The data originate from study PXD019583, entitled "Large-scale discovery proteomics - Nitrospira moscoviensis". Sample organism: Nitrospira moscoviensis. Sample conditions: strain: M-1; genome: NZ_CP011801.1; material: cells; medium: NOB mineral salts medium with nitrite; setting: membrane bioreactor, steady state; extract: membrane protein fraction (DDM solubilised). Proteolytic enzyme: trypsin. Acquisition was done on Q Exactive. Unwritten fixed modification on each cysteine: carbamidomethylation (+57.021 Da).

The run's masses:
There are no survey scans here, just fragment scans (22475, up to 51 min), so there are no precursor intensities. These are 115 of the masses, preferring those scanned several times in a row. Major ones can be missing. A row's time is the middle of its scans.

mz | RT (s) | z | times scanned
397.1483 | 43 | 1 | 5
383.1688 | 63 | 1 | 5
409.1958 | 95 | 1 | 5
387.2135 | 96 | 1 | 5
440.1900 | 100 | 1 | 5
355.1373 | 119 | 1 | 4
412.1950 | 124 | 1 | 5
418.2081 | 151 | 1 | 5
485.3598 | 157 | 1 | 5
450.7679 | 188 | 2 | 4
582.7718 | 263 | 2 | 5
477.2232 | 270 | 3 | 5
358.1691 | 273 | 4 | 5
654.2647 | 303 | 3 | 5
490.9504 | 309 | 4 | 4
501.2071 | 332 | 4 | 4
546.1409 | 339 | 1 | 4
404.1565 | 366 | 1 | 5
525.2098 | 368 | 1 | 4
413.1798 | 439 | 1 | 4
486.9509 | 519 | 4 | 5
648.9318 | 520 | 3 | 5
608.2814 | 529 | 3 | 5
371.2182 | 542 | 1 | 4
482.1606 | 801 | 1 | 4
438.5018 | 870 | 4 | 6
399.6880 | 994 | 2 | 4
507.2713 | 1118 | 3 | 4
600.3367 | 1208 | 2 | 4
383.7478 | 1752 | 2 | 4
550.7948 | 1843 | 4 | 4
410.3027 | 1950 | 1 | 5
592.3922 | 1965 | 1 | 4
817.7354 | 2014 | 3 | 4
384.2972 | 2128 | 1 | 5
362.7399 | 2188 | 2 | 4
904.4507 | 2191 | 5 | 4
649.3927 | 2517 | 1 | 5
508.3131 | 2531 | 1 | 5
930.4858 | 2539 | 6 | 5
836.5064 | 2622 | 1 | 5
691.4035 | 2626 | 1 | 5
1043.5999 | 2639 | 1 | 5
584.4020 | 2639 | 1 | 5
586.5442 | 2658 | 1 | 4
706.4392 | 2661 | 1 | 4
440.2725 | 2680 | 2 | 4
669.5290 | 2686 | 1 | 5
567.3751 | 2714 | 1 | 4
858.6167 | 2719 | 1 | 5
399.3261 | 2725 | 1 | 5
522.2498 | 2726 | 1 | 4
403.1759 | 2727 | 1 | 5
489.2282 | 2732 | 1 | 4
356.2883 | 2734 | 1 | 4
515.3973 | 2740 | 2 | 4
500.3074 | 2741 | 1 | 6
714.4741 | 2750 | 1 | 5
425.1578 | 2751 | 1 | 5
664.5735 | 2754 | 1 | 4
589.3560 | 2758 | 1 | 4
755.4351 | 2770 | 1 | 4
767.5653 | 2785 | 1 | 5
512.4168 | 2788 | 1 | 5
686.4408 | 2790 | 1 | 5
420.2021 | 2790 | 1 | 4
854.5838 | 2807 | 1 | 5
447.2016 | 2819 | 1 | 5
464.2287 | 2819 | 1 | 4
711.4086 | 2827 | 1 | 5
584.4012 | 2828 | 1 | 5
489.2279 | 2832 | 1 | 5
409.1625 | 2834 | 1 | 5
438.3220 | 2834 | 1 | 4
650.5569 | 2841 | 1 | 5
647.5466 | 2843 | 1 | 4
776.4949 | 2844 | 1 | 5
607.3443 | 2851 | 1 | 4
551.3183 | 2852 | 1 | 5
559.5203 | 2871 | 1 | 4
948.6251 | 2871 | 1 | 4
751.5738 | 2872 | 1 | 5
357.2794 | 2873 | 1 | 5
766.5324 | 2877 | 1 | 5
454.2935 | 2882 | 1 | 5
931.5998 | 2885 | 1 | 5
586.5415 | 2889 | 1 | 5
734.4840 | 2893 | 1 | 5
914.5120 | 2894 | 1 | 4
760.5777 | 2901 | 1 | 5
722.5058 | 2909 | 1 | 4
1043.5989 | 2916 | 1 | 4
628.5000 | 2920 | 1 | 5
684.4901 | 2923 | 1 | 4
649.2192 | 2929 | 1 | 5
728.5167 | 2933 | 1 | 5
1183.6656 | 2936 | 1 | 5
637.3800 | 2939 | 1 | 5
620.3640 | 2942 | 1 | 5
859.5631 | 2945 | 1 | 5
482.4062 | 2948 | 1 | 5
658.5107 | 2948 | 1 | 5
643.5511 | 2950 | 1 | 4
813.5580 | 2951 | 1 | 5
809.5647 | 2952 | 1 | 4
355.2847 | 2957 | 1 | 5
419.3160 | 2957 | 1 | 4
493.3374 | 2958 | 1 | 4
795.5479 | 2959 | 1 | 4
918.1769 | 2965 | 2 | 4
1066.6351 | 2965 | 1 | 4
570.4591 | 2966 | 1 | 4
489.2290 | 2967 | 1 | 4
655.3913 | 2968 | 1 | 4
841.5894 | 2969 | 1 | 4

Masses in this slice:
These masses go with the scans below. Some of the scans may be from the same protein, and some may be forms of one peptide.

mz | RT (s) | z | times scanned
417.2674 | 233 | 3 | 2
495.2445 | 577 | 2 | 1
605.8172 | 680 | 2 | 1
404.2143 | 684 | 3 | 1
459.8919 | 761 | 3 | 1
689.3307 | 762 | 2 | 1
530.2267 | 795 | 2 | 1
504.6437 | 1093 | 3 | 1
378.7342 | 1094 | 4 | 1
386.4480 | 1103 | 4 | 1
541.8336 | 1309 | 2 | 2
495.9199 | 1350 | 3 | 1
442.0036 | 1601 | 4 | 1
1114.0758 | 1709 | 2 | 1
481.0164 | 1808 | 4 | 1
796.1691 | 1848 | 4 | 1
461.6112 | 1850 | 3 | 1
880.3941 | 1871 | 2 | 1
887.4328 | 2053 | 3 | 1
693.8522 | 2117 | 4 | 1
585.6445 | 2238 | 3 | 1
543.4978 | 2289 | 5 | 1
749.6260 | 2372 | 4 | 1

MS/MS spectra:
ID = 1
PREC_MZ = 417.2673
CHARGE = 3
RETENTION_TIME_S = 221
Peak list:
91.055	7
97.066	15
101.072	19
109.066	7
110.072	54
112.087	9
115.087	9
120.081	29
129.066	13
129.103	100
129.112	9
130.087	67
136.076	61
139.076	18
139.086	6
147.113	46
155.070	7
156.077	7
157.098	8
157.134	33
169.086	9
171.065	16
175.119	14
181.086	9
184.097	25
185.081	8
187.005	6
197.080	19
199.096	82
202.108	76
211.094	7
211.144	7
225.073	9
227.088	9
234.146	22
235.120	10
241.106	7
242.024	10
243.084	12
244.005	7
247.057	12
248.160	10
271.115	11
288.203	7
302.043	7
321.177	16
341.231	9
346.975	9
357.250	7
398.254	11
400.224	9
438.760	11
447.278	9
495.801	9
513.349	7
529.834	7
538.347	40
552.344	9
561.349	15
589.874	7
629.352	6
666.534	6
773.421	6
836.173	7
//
Shortlist:
1. AIRGPNKRPLK - high
Interpreted peaks: immonium R-NH3 (112.087) | y1-H2O (129.103) | immonium R (129.112) | y1-NH3 (130.087) | y1 (147.113) | a2 (157.134) | b5 2+ (248.160) | b3 (341.231) | y3 (357.250) | b4 (398.254) | b8-NH3 2+ (438.760) | b8 2+ (447.278) | b9 2+ (495.801) | y4 (513.349) | b10 2+ (552.344) | y10 2+ (589.874)

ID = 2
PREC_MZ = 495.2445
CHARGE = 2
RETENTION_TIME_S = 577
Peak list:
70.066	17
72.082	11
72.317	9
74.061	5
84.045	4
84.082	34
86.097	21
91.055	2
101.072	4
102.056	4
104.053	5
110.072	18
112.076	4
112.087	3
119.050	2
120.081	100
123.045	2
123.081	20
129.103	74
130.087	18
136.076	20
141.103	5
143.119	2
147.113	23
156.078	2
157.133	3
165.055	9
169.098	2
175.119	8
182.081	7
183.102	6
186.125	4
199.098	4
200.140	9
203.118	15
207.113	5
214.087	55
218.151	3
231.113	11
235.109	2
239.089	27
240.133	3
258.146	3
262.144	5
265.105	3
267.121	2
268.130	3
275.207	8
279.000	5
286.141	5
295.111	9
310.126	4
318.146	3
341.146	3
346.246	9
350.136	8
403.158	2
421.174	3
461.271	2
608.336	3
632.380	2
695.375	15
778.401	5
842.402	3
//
Shortlist:
1. FM(+15.99)SFDAKK - high
Interpreted peaks: immonium K-NH3 (84.082) | immonium M (104.053) | immonium F (120.081) | y1-H2O (129.103) | y1-NH3 (130.087) | y1 (147.113) | b2-CH4SO (231.113) | a2 (267.121) | y2 (275.207) | b2 (295.111) | b3-CH4SO (318.146) | y3 (346.246) | int. SFD (350.136) | int. SFDA (421.174) | y4 (461.271) | y5 (608.336) | y6 (695.375) | y7 (842.402)

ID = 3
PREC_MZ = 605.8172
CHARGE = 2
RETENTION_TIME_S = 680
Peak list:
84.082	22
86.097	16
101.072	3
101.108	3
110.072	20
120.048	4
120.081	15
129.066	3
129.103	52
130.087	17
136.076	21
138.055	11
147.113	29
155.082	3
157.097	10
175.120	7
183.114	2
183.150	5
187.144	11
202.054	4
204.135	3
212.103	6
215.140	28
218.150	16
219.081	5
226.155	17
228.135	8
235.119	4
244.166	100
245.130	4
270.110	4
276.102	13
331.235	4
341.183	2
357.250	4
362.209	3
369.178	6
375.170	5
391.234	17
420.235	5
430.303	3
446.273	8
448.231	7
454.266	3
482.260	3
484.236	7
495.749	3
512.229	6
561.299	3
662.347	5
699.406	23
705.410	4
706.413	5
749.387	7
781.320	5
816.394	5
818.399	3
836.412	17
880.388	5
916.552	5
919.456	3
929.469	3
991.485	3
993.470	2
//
Shortlist:
1. GAM(+15.99)VHPGDVLAK - high
Interpreted peaks: immonium K-NH3 (84.082) | immonium L/I (86.097) | a2 (101.072) | immonium K (101.108) | immonium H (110.072) | b2 (129.066) | y1-H2O (129.103) | y1-NH3 (130.087) | y1 (147.113) | b3-CH4SO (212.103) | y2 (218.150) | int. PGD (270.110) | b3 (276.102) | y3 (331.235) | int. PGDV (369.178) | b4 (375.170) | y4 (430.303) | b5-CH4SO (448.231) | int. PGDVL (482.260) | a5 (484.236) | b5 (512.229) | y7 (699.406)
Likely interfering peptide: GVAM(+15.99)SSTDGLTR/2 at m/z 605.79, with b2 (157.097) | y1 (175.120) | b3 (228.135) | y4 (446.273) | y5 (561.299) | y6 (662.347) | y8 (836.412)

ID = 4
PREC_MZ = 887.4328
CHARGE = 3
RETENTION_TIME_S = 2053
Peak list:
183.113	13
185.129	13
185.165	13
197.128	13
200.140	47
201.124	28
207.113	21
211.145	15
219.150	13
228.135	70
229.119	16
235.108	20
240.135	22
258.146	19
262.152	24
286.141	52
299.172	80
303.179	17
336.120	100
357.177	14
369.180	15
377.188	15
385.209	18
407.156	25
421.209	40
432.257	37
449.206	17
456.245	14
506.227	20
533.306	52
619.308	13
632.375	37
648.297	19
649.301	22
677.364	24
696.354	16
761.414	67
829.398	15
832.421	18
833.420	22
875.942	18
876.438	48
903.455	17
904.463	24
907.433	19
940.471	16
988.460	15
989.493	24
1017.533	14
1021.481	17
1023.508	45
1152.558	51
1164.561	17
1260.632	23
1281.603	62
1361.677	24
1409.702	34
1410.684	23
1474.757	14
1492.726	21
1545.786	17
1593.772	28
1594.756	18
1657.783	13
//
Shortlist:
1. VAYGDIVEGVTM(+15.99)KEEFDEVTGLSR - high
Interpreted peaks: y5-H2O 2+ (258.146) | y2 (262.152) | int. GDI (286.141) | int. YGD (336.120) | int. TM(+15.99)K (377.188) | int. GDIV (385.209) | int. AYGD (407.156) | y4 (432.257) | int. YGDI (449.206) | b5 (506.227) | y5 (533.306) | b6 (619.308) | y6 (632.375) | y12-H2O 2+ (696.354) | y7 (761.414) | y14 2+ (829.398) | y8 (876.438) | y16 2+ (907.433) | y18-CH4SO 2+ (989.493) | y18 2+ (1021.481) | y9 (1023.508) | y10 (1152.558) | y11 (1281.603) | b13-H2O (1361.677) | y12 (1409.702) | y13-CH4SO (1492.726) | y14-CH4SO (1593.772) | y14 (1657.783)

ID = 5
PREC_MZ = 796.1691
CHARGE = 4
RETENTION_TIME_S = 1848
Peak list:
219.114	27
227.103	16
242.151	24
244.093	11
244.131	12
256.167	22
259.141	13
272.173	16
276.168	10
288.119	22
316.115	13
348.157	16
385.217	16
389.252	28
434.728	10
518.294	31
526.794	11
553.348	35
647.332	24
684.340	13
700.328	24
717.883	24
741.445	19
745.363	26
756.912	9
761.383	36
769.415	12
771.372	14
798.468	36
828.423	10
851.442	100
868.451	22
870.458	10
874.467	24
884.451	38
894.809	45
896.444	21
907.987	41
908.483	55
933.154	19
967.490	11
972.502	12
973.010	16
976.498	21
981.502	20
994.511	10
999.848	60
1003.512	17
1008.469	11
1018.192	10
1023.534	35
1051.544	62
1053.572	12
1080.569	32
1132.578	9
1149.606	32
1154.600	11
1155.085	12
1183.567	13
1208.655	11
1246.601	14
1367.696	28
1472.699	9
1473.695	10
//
Shortlist:
1. LAAEDIRDPVTGEIIVSRNEEINEELTR - high
Interpreted peaks: int. NE (244.093) | b3 (256.167) | y2-NH3 (259.141) | y2 (276.168) | int. TGE (288.119) | int. AED (316.115) | b7 2+ (385.217) | y3 (389.252) | y4 (518.294) | y5 (647.332) | b13 2+ (684.340) | y12 2+ (745.363) | y6 (761.383) | b7 (769.415) | y14 2+ (851.442) | y7 (874.467) | b8 (884.451) | y23 3+ (894.809) | y15 2+ (907.987) | y15 2+ isotope (908.483) | y24 3+ (933.154) | y16 2+ (972.502) | y16 2+ isotope (973.010) | b9 (981.502) | y26 3+ (999.848) | y8 (1003.512) | y27 3+ (1023.534) | y18 2+ (1051.544) | b10 (1080.569) | y20 2+ (1149.606) | b21 2+ (1154.600) | y10 (1246.601) | b13 (1367.696) | y12-NH3 (1472.699) | y12-NH3 isotope (1473.695)

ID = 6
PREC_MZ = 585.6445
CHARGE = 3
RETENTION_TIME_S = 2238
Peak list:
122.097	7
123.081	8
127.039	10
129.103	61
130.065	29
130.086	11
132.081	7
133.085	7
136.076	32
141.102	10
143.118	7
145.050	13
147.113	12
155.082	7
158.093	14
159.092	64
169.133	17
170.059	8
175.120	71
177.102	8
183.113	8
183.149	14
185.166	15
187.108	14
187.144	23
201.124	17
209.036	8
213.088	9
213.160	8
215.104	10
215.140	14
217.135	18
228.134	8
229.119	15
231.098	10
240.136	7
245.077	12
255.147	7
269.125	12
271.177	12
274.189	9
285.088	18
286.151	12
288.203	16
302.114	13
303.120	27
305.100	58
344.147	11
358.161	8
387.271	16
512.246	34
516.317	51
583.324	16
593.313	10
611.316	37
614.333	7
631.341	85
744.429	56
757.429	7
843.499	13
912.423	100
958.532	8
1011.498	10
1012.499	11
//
Shortlist:
1. ERPEVWDVLDEVIR - high
Interpreted peaks: y1-NH3 (158.093) | immonium W (159.092) | y1 (175.120) | int. VL-CO (185.166) | int. DV-CO (187.108) | int. EV-CO (201.124) | int. VL (213.160) | int. DV (215.104) | int. EV (229.119) | int. DE (245.077) | b2-NH3 (269.125) | y2-NH3 (271.177) | b2 (286.151) | y2 (288.203) | int. WD (302.114) | int. DEV (344.147) | int. LDE (358.161) | y3 (387.271) | b4 (512.246) | y4 (516.317) | a5 (583.324) | b5-H2O (593.313) | b5 (611.316) | y5 (631.341) | y6 (744.429) | y7 (843.499) | b7 (912.423) | y8 (958.532) | b8 (1011.498) | b8 isotope (1012.499)

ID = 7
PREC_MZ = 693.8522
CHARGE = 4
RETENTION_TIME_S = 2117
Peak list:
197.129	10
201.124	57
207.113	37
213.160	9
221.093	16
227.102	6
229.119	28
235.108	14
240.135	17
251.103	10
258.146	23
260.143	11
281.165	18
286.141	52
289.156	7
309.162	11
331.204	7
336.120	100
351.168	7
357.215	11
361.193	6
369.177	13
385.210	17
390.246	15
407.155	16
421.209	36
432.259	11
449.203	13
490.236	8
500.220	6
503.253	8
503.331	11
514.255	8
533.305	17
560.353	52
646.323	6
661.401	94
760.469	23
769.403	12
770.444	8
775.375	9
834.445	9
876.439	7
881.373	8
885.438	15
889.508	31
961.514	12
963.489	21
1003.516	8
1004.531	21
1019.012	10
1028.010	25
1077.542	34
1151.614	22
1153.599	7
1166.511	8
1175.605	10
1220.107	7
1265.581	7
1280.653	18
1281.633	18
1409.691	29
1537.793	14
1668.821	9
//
Compared with scan 4, the neutral mass is about 112.10 Da heavier. Shifted by that mass, divided by the ion's charge: scan 4's y14 2+ to 885.438 (y15 2+ here), y16 2+ to 963.489 (y17 2+ here), y18 2+ to 1077.542 (y19 2+ here).
Shortlist:
1. VAYGDIVEGVTMKEEFDEVTGLSRK - high
Interpreted peaks: int. VT (201.124) | int. AY-CO (207.113) | int. IV (213.160) | int. YG (221.093) | int. DI (229.119) | int. AY (235.108) | int. KE-H2O (240.135) | int. KE (258.146) | int. MK (260.143) | int. GDI (286.141) | y6 2+ (331.204) | int. YGD (336.120) | int. TMK (361.193) | int. GDIV (385.210) | y3 (390.246) | int. AYGD (407.155) | int. YGDI (449.203) | int. TMKE (490.236) | y4 (503.331) | y5 (560.353) | y6 (661.401) | y7 (760.469) | y13 2+ (769.403) | y15-H2O 2+ (876.439) | y15 2+ (885.438) | y8 (889.508) | y17 2+ (963.489) | b10 (1003.516) | y9 (1004.531) | y18-H2O 2+ (1019.012) | y18 2+ (1028.010) | y19 2+ (1077.542) | y10 (1151.614) | y22 2+ (1220.107) | y11 (1280.653) | y12 (1409.691) | y13 (1537.793) | y14 (1668.821)

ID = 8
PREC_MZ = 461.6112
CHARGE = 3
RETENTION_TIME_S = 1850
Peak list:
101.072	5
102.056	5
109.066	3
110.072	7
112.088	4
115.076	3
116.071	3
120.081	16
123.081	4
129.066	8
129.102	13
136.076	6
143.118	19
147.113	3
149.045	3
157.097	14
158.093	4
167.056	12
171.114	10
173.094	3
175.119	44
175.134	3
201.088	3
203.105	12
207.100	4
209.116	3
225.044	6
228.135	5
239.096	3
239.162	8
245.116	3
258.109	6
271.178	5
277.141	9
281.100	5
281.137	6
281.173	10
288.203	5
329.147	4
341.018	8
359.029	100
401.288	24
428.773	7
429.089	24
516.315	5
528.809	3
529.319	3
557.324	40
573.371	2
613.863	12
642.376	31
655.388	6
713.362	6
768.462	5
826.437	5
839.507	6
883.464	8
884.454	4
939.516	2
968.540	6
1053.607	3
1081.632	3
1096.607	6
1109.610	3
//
Shortlist:
1. VGIGAEAIRDLLR - high
Interpreted peaks: immonium E (102.056) | immonium R-NH3 (112.088) | a2 (129.102) | b2 (157.097) | y1-NH3 (158.093) | y1 (175.119) | int. GIG (228.135) | int. GAE (258.109) | y2-NH3 (271.178) | y2 (288.203) | int. GAEA (329.147) | y3 (401.288) | y7 2+ (428.773) | y4 (516.315) | y9 2+ (528.809) | y10 2+ (557.324) | y11 2+ (613.863) | y12 2+ (642.376) | y5-NH3 (655.388) | y7-NH3 (839.507) | y10-NH3 (1096.607)

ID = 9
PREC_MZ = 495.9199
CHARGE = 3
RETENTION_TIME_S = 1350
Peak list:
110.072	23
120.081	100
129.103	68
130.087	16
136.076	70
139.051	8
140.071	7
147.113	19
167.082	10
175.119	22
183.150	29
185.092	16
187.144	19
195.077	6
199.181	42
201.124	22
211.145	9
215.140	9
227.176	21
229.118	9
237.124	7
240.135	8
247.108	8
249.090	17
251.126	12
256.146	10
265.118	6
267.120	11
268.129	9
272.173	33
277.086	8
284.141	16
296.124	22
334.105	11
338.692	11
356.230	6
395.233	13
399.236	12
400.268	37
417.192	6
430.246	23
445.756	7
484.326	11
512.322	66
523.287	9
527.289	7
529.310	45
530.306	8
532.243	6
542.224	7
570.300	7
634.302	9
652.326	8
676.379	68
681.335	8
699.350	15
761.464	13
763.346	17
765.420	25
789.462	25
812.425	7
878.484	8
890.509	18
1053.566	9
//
Shortlist:
1. M(+15.99)EGVYTLFEKPR - high
Interpreted peaks: immonium F (120.081) | immonium Y (136.076) | y1 (175.119) | int. TL-CO (187.144) | int. TL (215.140) | int. YT-CO (237.124) | int. YT-H2O (247.108) | a2 (249.090) | int. YT (265.118) | y2 (272.173) | b2 (277.086) | b3 (334.105) | y5 2+ (338.692) | y6 2+ (395.233) | y3 (400.268) | y7 2+ (445.756) | y8 2+ (527.289) | y4 (529.310) | b5-CH4SO (532.243) | y5 (676.379) | y6 (789.462) | y7 (890.509) | y8 (1053.566)
Likely interfering peptide: KGGVGLPIEGM(+15.99)PWK/3 at m/z 495.60, with y1 (147.113) | b5 (399.236) | y3 (430.246) | b6 (512.322) | y5 (634.302) | y6 (763.346)

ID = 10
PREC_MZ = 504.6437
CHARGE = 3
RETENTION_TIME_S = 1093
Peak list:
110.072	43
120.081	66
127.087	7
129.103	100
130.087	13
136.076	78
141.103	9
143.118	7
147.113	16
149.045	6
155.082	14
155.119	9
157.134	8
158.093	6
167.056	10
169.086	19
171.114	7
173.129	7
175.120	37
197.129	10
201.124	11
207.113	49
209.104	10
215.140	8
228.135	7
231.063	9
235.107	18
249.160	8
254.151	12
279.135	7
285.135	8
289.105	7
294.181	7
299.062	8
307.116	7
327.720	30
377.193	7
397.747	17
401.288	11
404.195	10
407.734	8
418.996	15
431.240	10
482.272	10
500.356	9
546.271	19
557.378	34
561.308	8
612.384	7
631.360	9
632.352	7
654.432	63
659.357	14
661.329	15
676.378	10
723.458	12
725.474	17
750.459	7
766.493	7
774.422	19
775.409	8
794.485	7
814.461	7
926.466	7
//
Shortlist:
1. RLM(+15.99)ELKAPGVIIR - high
Interpreted peaks: b2-NH3 2+ (127.087) | y1-NH3 (158.093) | y1 (175.120) | int. PGV (254.151) | y6 2+ (327.720) | y3 (401.288) | b4-CH4SO (482.272) | y4 (500.356) | b4 (546.271) | y5 (557.378) | a5 (631.360) | y6 (654.432) | b5 (659.357) | b6-CH4SO (723.458) | y7 (725.474)

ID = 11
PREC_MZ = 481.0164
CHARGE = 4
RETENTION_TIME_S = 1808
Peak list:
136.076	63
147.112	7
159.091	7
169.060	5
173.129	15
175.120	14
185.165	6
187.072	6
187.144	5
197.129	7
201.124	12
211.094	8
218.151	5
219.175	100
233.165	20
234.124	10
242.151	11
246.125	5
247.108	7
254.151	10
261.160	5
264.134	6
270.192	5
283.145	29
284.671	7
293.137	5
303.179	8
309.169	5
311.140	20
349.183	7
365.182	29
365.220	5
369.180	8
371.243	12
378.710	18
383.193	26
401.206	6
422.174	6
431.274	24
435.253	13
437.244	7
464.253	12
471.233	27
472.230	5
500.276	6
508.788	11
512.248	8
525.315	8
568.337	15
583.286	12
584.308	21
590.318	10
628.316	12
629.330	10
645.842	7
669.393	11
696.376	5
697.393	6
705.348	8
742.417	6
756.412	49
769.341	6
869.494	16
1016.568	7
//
Shortlist:
1. EGLTVLQYFISTHGARK via the M+1 peak - high
Interpreted peaks: immonium Y (136.076) | y1 (147.112) | b2-H2O (169.060) | b2 (187.072) | y5 2+ (284.671) | y7 2+ (378.710) | b4-H2O (383.193) | b4 (401.206) | y4 (431.274) | y8 2+ (435.253) | b5 (500.276) | y9 2+ (508.788) | y5 (568.337) | y10 2+ (590.318) | y11-NH3 2+ (645.842) | y7 (756.412) | y8 (869.494) | y9 (1016.568)

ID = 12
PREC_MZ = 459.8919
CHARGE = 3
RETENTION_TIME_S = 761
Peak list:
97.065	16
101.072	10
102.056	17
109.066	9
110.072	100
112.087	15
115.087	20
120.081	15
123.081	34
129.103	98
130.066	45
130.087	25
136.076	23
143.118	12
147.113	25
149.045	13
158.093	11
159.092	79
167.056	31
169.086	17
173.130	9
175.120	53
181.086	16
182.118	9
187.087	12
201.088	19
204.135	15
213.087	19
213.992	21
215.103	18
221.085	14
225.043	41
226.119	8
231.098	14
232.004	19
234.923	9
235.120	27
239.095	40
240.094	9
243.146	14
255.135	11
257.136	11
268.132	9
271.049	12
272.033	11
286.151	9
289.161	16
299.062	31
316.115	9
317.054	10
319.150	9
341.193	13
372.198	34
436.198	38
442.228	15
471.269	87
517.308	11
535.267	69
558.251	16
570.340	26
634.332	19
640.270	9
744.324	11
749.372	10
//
Shortlist:
1. NKEGEWVVM(+15.99)NR - high
Interpreted peaks: immonium E (102.056) | immonium R-NH3 (112.087) | y1-NH3 (158.093) | immonium W (159.092) | y1 (175.120) | b2-NH3 (226.119) | b2 (243.146) | y4 2+ (268.132) | y2 (289.161) | int. EGE (316.115) | y3-CH4SO (372.198) | y3 (436.198) | y4-CH4SO (471.269) | y4 (535.267) | b5 (558.251) | y5 (634.332) | b6 (744.324)

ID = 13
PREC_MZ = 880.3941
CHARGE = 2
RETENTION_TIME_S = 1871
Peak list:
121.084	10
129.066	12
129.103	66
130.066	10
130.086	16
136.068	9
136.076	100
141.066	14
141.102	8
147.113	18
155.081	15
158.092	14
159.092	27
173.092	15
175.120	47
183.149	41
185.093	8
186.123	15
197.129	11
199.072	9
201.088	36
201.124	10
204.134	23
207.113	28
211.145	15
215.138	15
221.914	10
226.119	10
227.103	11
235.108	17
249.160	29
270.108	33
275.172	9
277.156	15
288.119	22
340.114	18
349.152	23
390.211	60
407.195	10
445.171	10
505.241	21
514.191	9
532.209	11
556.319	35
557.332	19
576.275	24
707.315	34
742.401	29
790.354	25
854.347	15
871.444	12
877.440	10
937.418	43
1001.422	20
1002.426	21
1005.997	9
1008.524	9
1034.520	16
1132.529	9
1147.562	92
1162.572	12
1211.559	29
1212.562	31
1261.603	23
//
Shortlist:
1. AESFNPIFM(+15.99)MADSGAR - high
Interpreted peaks: y1-NH3 (158.092) | a2 (173.092) | y1 (175.120) | b2 (201.088) | b3-H2O (270.108) | b3 (288.119) | int. SFN (349.152) | y4 (390.211) | y5 (505.241) | b5-NH3 (532.209) | y6 (576.275) | y7 (707.315) | y8-CH4SO (790.354) | y8 (854.347) | y9-CH4SO (937.418) | y9 (1001.422) | y9 isotope (1002.426) | y11-CH4SO (1147.562) | y11 (1211.559) | y11 isotope (1212.562) | y12-CH4SO (1261.603)

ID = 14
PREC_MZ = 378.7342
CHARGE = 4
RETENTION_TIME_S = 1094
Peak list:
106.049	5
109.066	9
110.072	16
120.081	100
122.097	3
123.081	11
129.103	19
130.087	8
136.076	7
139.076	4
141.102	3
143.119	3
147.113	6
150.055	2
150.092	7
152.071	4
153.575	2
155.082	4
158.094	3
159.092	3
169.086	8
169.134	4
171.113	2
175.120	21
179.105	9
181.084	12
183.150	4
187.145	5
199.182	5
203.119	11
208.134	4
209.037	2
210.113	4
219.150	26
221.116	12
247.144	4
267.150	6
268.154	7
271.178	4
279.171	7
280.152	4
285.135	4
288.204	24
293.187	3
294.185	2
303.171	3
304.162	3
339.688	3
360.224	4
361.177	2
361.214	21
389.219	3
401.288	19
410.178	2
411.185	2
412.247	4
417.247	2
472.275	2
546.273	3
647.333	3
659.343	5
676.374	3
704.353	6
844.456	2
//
Same neutral mass as scan 10, at another charge and at about the same time. Shared peaks include scan 10's b4, y1 and y3.
Shortlist:
1. RLM(+15.99)ELKAPGVIIR - fairly high
Interpreted peaks: y1-NH3 (158.094) | y1 (175.120) | y2-NH3 (271.178) | y2 (288.204) | y3 (401.288) | b4 (546.273)

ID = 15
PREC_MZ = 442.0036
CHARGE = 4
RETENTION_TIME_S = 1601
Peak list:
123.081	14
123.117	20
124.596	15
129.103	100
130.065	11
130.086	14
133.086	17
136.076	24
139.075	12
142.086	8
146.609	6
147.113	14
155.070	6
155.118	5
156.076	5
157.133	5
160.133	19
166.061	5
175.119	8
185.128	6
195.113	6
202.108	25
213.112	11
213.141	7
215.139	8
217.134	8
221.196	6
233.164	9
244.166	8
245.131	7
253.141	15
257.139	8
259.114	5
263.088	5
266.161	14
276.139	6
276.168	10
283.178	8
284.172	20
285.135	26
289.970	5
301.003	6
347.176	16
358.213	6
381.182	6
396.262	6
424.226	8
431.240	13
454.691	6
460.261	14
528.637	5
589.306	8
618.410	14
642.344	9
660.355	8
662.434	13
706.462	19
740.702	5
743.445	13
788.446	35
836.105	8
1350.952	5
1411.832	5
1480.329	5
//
Shortlist:
1. KM(+15.99)ALELFKPFIFHK - high
Interpreted peaks: y1-H2O (129.103) | y1-NH3 (130.086) | y1 (147.113) | b2-NH3 (259.114) | y2-H2O (266.161) | b2 (276.139) | b3-CH4SO (283.178) | y2 (284.172) | b3 (347.176) | b4-CH4SO (396.262) | y3 (431.240) | b4 (460.261) | b5 (589.306) | y6 (788.446)

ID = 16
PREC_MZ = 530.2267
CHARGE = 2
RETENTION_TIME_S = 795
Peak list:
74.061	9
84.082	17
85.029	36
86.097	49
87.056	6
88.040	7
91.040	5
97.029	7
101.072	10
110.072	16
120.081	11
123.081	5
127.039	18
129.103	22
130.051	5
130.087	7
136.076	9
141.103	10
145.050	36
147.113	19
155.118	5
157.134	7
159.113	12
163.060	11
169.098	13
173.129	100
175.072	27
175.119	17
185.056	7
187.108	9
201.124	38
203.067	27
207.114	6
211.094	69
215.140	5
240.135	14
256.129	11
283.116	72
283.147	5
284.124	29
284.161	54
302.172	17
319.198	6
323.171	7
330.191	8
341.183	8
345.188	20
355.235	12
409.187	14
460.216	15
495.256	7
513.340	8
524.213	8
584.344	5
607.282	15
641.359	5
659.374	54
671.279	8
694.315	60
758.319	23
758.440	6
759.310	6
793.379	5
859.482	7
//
Shortlist:
1. DSVSFDSM(+15.99)R - high
Interpreted peaks: a1 (88.040) | immonium F (120.081) | a2 (175.072) | y1 (175.119) | b2-H2O (185.056) | b2 (203.067) | b3-H2O (284.124) | y3-CH4SO (345.188) | y3 (409.187) | y4-CH4SO (460.216) | y4 (524.213) | y5-CH4SO (607.282) | y5 (671.279) | y6-CH4SO (694.315) | y6 (758.319)

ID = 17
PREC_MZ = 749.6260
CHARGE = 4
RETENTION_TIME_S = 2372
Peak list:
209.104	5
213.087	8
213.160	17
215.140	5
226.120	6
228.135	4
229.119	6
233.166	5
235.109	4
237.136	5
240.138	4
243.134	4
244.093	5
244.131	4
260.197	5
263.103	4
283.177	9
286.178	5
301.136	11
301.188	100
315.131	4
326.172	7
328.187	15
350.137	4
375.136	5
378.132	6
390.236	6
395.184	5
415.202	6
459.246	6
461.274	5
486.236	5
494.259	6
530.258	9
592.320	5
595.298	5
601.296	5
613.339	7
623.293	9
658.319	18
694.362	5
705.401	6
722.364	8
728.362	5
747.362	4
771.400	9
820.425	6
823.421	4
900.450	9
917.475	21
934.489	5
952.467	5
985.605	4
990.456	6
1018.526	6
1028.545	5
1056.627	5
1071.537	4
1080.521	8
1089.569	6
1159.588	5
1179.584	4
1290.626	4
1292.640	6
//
Shortlist:
1. VIDIWAHVTEQVANEMMKELGAGGDPGK - fairly high
Interpreted peaks: int. AH (209.104) | int. DP (213.087) | b2 (213.160) | int. EL-CO (215.140) | int. QV (228.135) | int. ID (229.119) | int. HV (237.136) | int. EL (243.134) | int. NE (244.093) | y3-H2O (283.177) | y3 (301.188) | int. ANE (315.131) | b3 (328.187) | int. NEM (375.136) | int. WAH (395.184) | int. DIW (415.202) | int. DIWA (486.236) | y6 (530.258) | y7 (601.296) | y8 (658.319) | y9 (771.400) | y10 (900.450) | y11 (1028.545) | y12 (1159.588) | y13 (1290.626)

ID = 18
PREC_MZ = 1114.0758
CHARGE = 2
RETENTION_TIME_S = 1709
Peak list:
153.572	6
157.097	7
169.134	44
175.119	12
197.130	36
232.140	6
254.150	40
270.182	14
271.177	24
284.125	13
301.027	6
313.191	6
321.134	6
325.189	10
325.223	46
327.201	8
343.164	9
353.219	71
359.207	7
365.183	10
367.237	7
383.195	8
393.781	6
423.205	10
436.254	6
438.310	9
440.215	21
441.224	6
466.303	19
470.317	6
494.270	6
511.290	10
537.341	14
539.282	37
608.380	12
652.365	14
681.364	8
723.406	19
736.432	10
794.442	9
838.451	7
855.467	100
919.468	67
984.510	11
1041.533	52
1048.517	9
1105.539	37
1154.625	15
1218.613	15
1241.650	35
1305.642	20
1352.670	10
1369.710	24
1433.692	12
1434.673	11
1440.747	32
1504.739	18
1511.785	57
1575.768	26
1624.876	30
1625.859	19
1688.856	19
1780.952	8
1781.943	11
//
Shortlist:
1. GEPVGVIAAQSIGEPGTQLTM(+15.99)R - high
Interpreted peaks: y1 (175.119) | int. PVG (254.150) | int. GVI (270.182) | b3 (284.125) | int. PVGV (353.219) | y3-CH4SO (359.207) | b4-H2O (365.183) | b4 (383.195) | y3 (423.205) | b5 (440.215) | int. PVGVI (466.303) | a6 (511.290) | int. PVGVIA (537.341) | b6 (539.282) | b7 (652.365) | b8 (723.406) | b9 (794.442) | y8-CH4SO (855.467) | y8 (919.468) | y9-CH4SO (984.510) | y10-CH4SO (1041.533) | y9 (1048.517) | y10 (1105.539) | y11-CH4SO (1154.625) | y11 (1218.613) | y12-CH4SO (1241.650) | y12 (1305.642) | y13-CH4SO (1369.710) | y13 (1433.692) | y14-CH4SO (1440.747) | y14 (1504.739) | y15-CH4SO (1511.785) | y15 (1575.768) | y16-CH4SO (1624.876) | y16 (1688.856) | y18-CH4SO (1780.952) | y18-CH4SO isotope (1781.943)

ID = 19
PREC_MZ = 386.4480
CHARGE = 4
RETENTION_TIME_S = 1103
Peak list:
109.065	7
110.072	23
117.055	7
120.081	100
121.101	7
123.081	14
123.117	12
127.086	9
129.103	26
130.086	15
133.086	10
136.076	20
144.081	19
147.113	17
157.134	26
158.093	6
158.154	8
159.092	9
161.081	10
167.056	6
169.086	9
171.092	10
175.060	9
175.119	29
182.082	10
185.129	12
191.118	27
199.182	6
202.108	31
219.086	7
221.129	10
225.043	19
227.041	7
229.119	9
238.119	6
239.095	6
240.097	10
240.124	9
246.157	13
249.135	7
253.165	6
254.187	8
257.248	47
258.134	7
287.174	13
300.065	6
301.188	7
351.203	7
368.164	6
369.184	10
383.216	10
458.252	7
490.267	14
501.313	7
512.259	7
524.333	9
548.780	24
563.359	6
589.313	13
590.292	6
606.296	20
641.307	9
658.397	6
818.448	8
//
Shortlist:
1. IAFDAREVEEHAR - high
Interpreted peaks: immonium H (110.072) | immonium F (120.081) | a2 (157.134) | y1-NH3 (158.093) | y1 (175.119) | b2 (185.129) | y2 (246.157) | y3 (383.216) | y4 (512.259) | y9 2+ (548.780) | y10 2+ (606.296) | y5 (641.307)

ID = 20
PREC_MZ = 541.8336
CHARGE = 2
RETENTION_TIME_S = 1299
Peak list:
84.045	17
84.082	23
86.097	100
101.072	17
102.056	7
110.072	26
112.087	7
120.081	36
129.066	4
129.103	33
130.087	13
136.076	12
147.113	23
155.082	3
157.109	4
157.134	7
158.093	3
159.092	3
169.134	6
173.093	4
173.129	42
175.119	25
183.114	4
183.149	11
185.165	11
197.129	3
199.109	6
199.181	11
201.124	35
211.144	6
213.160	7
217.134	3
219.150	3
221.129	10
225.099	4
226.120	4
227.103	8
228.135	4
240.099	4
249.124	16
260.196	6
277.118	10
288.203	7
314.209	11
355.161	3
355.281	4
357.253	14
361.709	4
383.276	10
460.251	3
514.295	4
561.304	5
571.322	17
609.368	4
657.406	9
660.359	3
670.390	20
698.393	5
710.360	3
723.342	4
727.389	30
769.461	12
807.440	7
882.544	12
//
Shortlist:
1. TVIVVGPELR - high
Interpreted peaks: immonium E-H2O (84.045) | immonium L/I (86.097) | immonium E (102.056) | immonium R-NH3 (112.087) | y1-H2O (157.109) | y1-NH3 (158.093) | a2 (173.129) | y1 (175.119) | b2-H2O (183.114) | b2 (201.124) | y2 (288.203) | b3 (314.209) | y4 (514.295) | y5 (571.322) | y6 (670.390) | y7 (769.461) | y8 (882.544)

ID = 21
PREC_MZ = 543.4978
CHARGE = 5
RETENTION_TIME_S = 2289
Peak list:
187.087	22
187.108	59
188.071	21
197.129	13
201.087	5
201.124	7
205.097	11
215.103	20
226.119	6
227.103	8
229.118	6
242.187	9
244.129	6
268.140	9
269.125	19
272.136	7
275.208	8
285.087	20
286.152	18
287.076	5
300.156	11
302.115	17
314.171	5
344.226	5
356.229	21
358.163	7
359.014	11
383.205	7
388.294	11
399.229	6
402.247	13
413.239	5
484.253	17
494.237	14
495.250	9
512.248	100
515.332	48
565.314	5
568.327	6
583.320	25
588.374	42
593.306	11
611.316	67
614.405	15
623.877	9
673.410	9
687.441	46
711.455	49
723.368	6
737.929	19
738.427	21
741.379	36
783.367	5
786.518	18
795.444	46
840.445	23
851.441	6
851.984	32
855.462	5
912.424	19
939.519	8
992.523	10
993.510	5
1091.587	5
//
Against scan 6, the neutral mass is about 958.54 Da heavier. Shared peaks include scan 6's b2, b4, b5 and b7.
Shortlist:
1. ERPEVWDVLDEVIREHPVLLNR - high
Interpreted peaks: int. DV-CO (187.108) | int. PV (197.129) | int. EV-CO (201.124) | int. DV (215.103) | int. PE (227.103) | int. EV (229.118) | b2-H2O (268.140) | b2-NH3 (269.125) | y2-NH3 (272.136) | b2 (286.152) | int. WD (302.115) | y6 2+ (356.229) | int. LDE (358.163) | b3 (383.205) | y3 (402.247) | a4 (484.253) | b4-H2O (494.237) | b4 (512.248) | y4 (515.332) | y14 3+ (568.327) | a5 (583.320) | b5-H2O (593.306) | b5 (611.316) | y5 (614.405) | y10 2+ (623.877) | y11 2+ (673.410) | y6 (711.455) | y12 2+ (737.929) | y12 2+ isotope (738.427) | y13 2+ (795.444) | y14 2+ (851.984) | b7 (912.424)

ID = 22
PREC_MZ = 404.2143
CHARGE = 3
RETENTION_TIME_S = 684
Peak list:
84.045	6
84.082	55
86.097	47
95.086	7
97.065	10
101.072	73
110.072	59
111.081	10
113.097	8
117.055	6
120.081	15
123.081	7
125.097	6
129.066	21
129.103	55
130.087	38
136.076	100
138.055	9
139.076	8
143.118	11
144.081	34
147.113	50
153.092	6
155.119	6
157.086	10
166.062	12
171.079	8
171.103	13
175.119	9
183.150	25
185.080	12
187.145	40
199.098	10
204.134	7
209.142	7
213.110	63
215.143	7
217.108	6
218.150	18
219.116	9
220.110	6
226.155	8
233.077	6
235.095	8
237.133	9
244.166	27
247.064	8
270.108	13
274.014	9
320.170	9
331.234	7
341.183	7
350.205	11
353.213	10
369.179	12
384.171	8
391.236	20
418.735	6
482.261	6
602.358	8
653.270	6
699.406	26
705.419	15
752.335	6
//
Same neutral mass as scan 3, at another charge and at about the same time. Shared peaks include that scan's b2, y1, y2, y3 and y7.
Shortlist:
1. GAM(+15.99)VHPGDVLAK - high
Interpreted peaks: immonium K-NH3 (84.082) | immonium L/I (86.097) | a2 (101.072) | immonium H (110.072) | b2 (129.066) | y1-H2O (129.103) | y1-NH3 (130.087) | y1 (147.113) | y2 (218.150) | int. PGD (270.108) | y3 (331.234) | y7 2+ (350.205) | int. PGDV (369.179) | int. M(+15.99)VH (384.171) | y8 2+ (418.735) | int. PGDVL (482.261) | y6 (602.358) | y7 (699.406)

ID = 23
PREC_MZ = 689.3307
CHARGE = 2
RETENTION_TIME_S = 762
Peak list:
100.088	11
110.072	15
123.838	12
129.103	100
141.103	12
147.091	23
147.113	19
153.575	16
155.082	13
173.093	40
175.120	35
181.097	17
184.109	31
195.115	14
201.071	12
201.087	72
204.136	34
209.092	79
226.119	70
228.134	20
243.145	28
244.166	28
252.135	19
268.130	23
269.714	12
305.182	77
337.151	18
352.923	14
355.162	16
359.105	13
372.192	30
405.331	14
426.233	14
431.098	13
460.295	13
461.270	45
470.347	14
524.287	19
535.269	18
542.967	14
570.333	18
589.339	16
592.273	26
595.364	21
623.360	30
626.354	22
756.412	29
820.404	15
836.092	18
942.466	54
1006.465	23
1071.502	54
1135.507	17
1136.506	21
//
The same neutral mass as scan 12, in a different charge state and at about the same time. Recurring here: scan 12's b2, y1 and y4.
Shortlist:
1. NKEGEWVVM(+15.99)NR - fairly high
Interpreted peaks: y1 (175.120) | b2-NH3 (226.119) | b2 (243.145) | b3-NH3 (355.162) | b3 (372.192) | y4 (535.269) | y5-CH4SO (570.333) | y6-CH4SO (756.412) | y6 (820.404) | b8 (942.466) | y8 (1006.465) | b9-H2O (1071.502) | y9 (1135.507) | y9 isotope (1136.506)

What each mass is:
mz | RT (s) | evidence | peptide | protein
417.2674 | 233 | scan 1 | AIRGPNKRPLK | rpoC
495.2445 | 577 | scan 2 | FM(+15.99)SFDAKK | rpoC
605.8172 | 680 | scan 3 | GAM(+15.99)VHPGDVLAK | rpoC
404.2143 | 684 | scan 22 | GAM(+15.99)VHPGDVLAK | rpoC
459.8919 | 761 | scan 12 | NKEGEWVVM(+15.99)NR | rpoC
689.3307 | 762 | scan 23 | NKEGEWVVM(+15.99)NR | rpoC
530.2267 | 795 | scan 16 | DSVSFDSM(+15.99)R | rpoC
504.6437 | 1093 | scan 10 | RLM(+15.99)ELKAPGVIIR | rpoC
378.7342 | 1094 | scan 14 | RLM(+15.99)ELKAPGVIIR | rpoC
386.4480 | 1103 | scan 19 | IAFDAREVEEHAR | rpoC
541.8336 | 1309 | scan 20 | TVIVVGPELR | rpoC
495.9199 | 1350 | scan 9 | M(+15.99)EGVYTLFEKPR | rpoC
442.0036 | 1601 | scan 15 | KM(+15.99)ALELFKPFIFHK | rpoC
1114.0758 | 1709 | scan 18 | GEPVGVIAAQSIGEPGTQLTM(+15.99)R | rpoC
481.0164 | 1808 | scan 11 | EGLTVLQYFISTHGARK via the M+1 peak | rpoC
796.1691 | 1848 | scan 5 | LAAEDIRDPVTGEIIVSRNEEINEELTR | rpoC
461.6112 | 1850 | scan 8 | VGIGAEAIRDLLR | rpoC
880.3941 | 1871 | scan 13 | AESFNPIFM(+15.99)MADSGAR | rpoC
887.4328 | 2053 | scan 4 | VAYGDIVEGVTM(+15.99)KEEFDEVTGLSR | rpoC
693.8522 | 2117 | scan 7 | VAYGDIVEGVTMKEEFDEVTGLSRK | rpoC
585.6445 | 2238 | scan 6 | ERPEVWDVLDEVIR | rpoC
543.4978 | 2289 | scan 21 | ERPEVWDVLDEVIREHPVLLNR | rpoC
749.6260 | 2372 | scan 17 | VIDIWAHVTEQVANEMMKELGAGGDPGK | rpoC

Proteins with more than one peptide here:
- Scans 1, 2, 3, 4, 5, 6, 7, 8, 9, 10, 11, 12, 13, 14, 15, 16, 17, 18, 19, 20, 21, 22 and 23: 20 peptides of DNA-directed RNA polymerase subunit beta' (rpoC, A0A0K2G9J9). These scans cover residues 1-21, 179-191, 282-294, 316-326, 354-363, 372-385, 405-426, 536-548, 670-713, 747-763, 825-852, 894-915, 942-949, 962-972, 1029-1053 and 1102-1113 of its 1395 residues.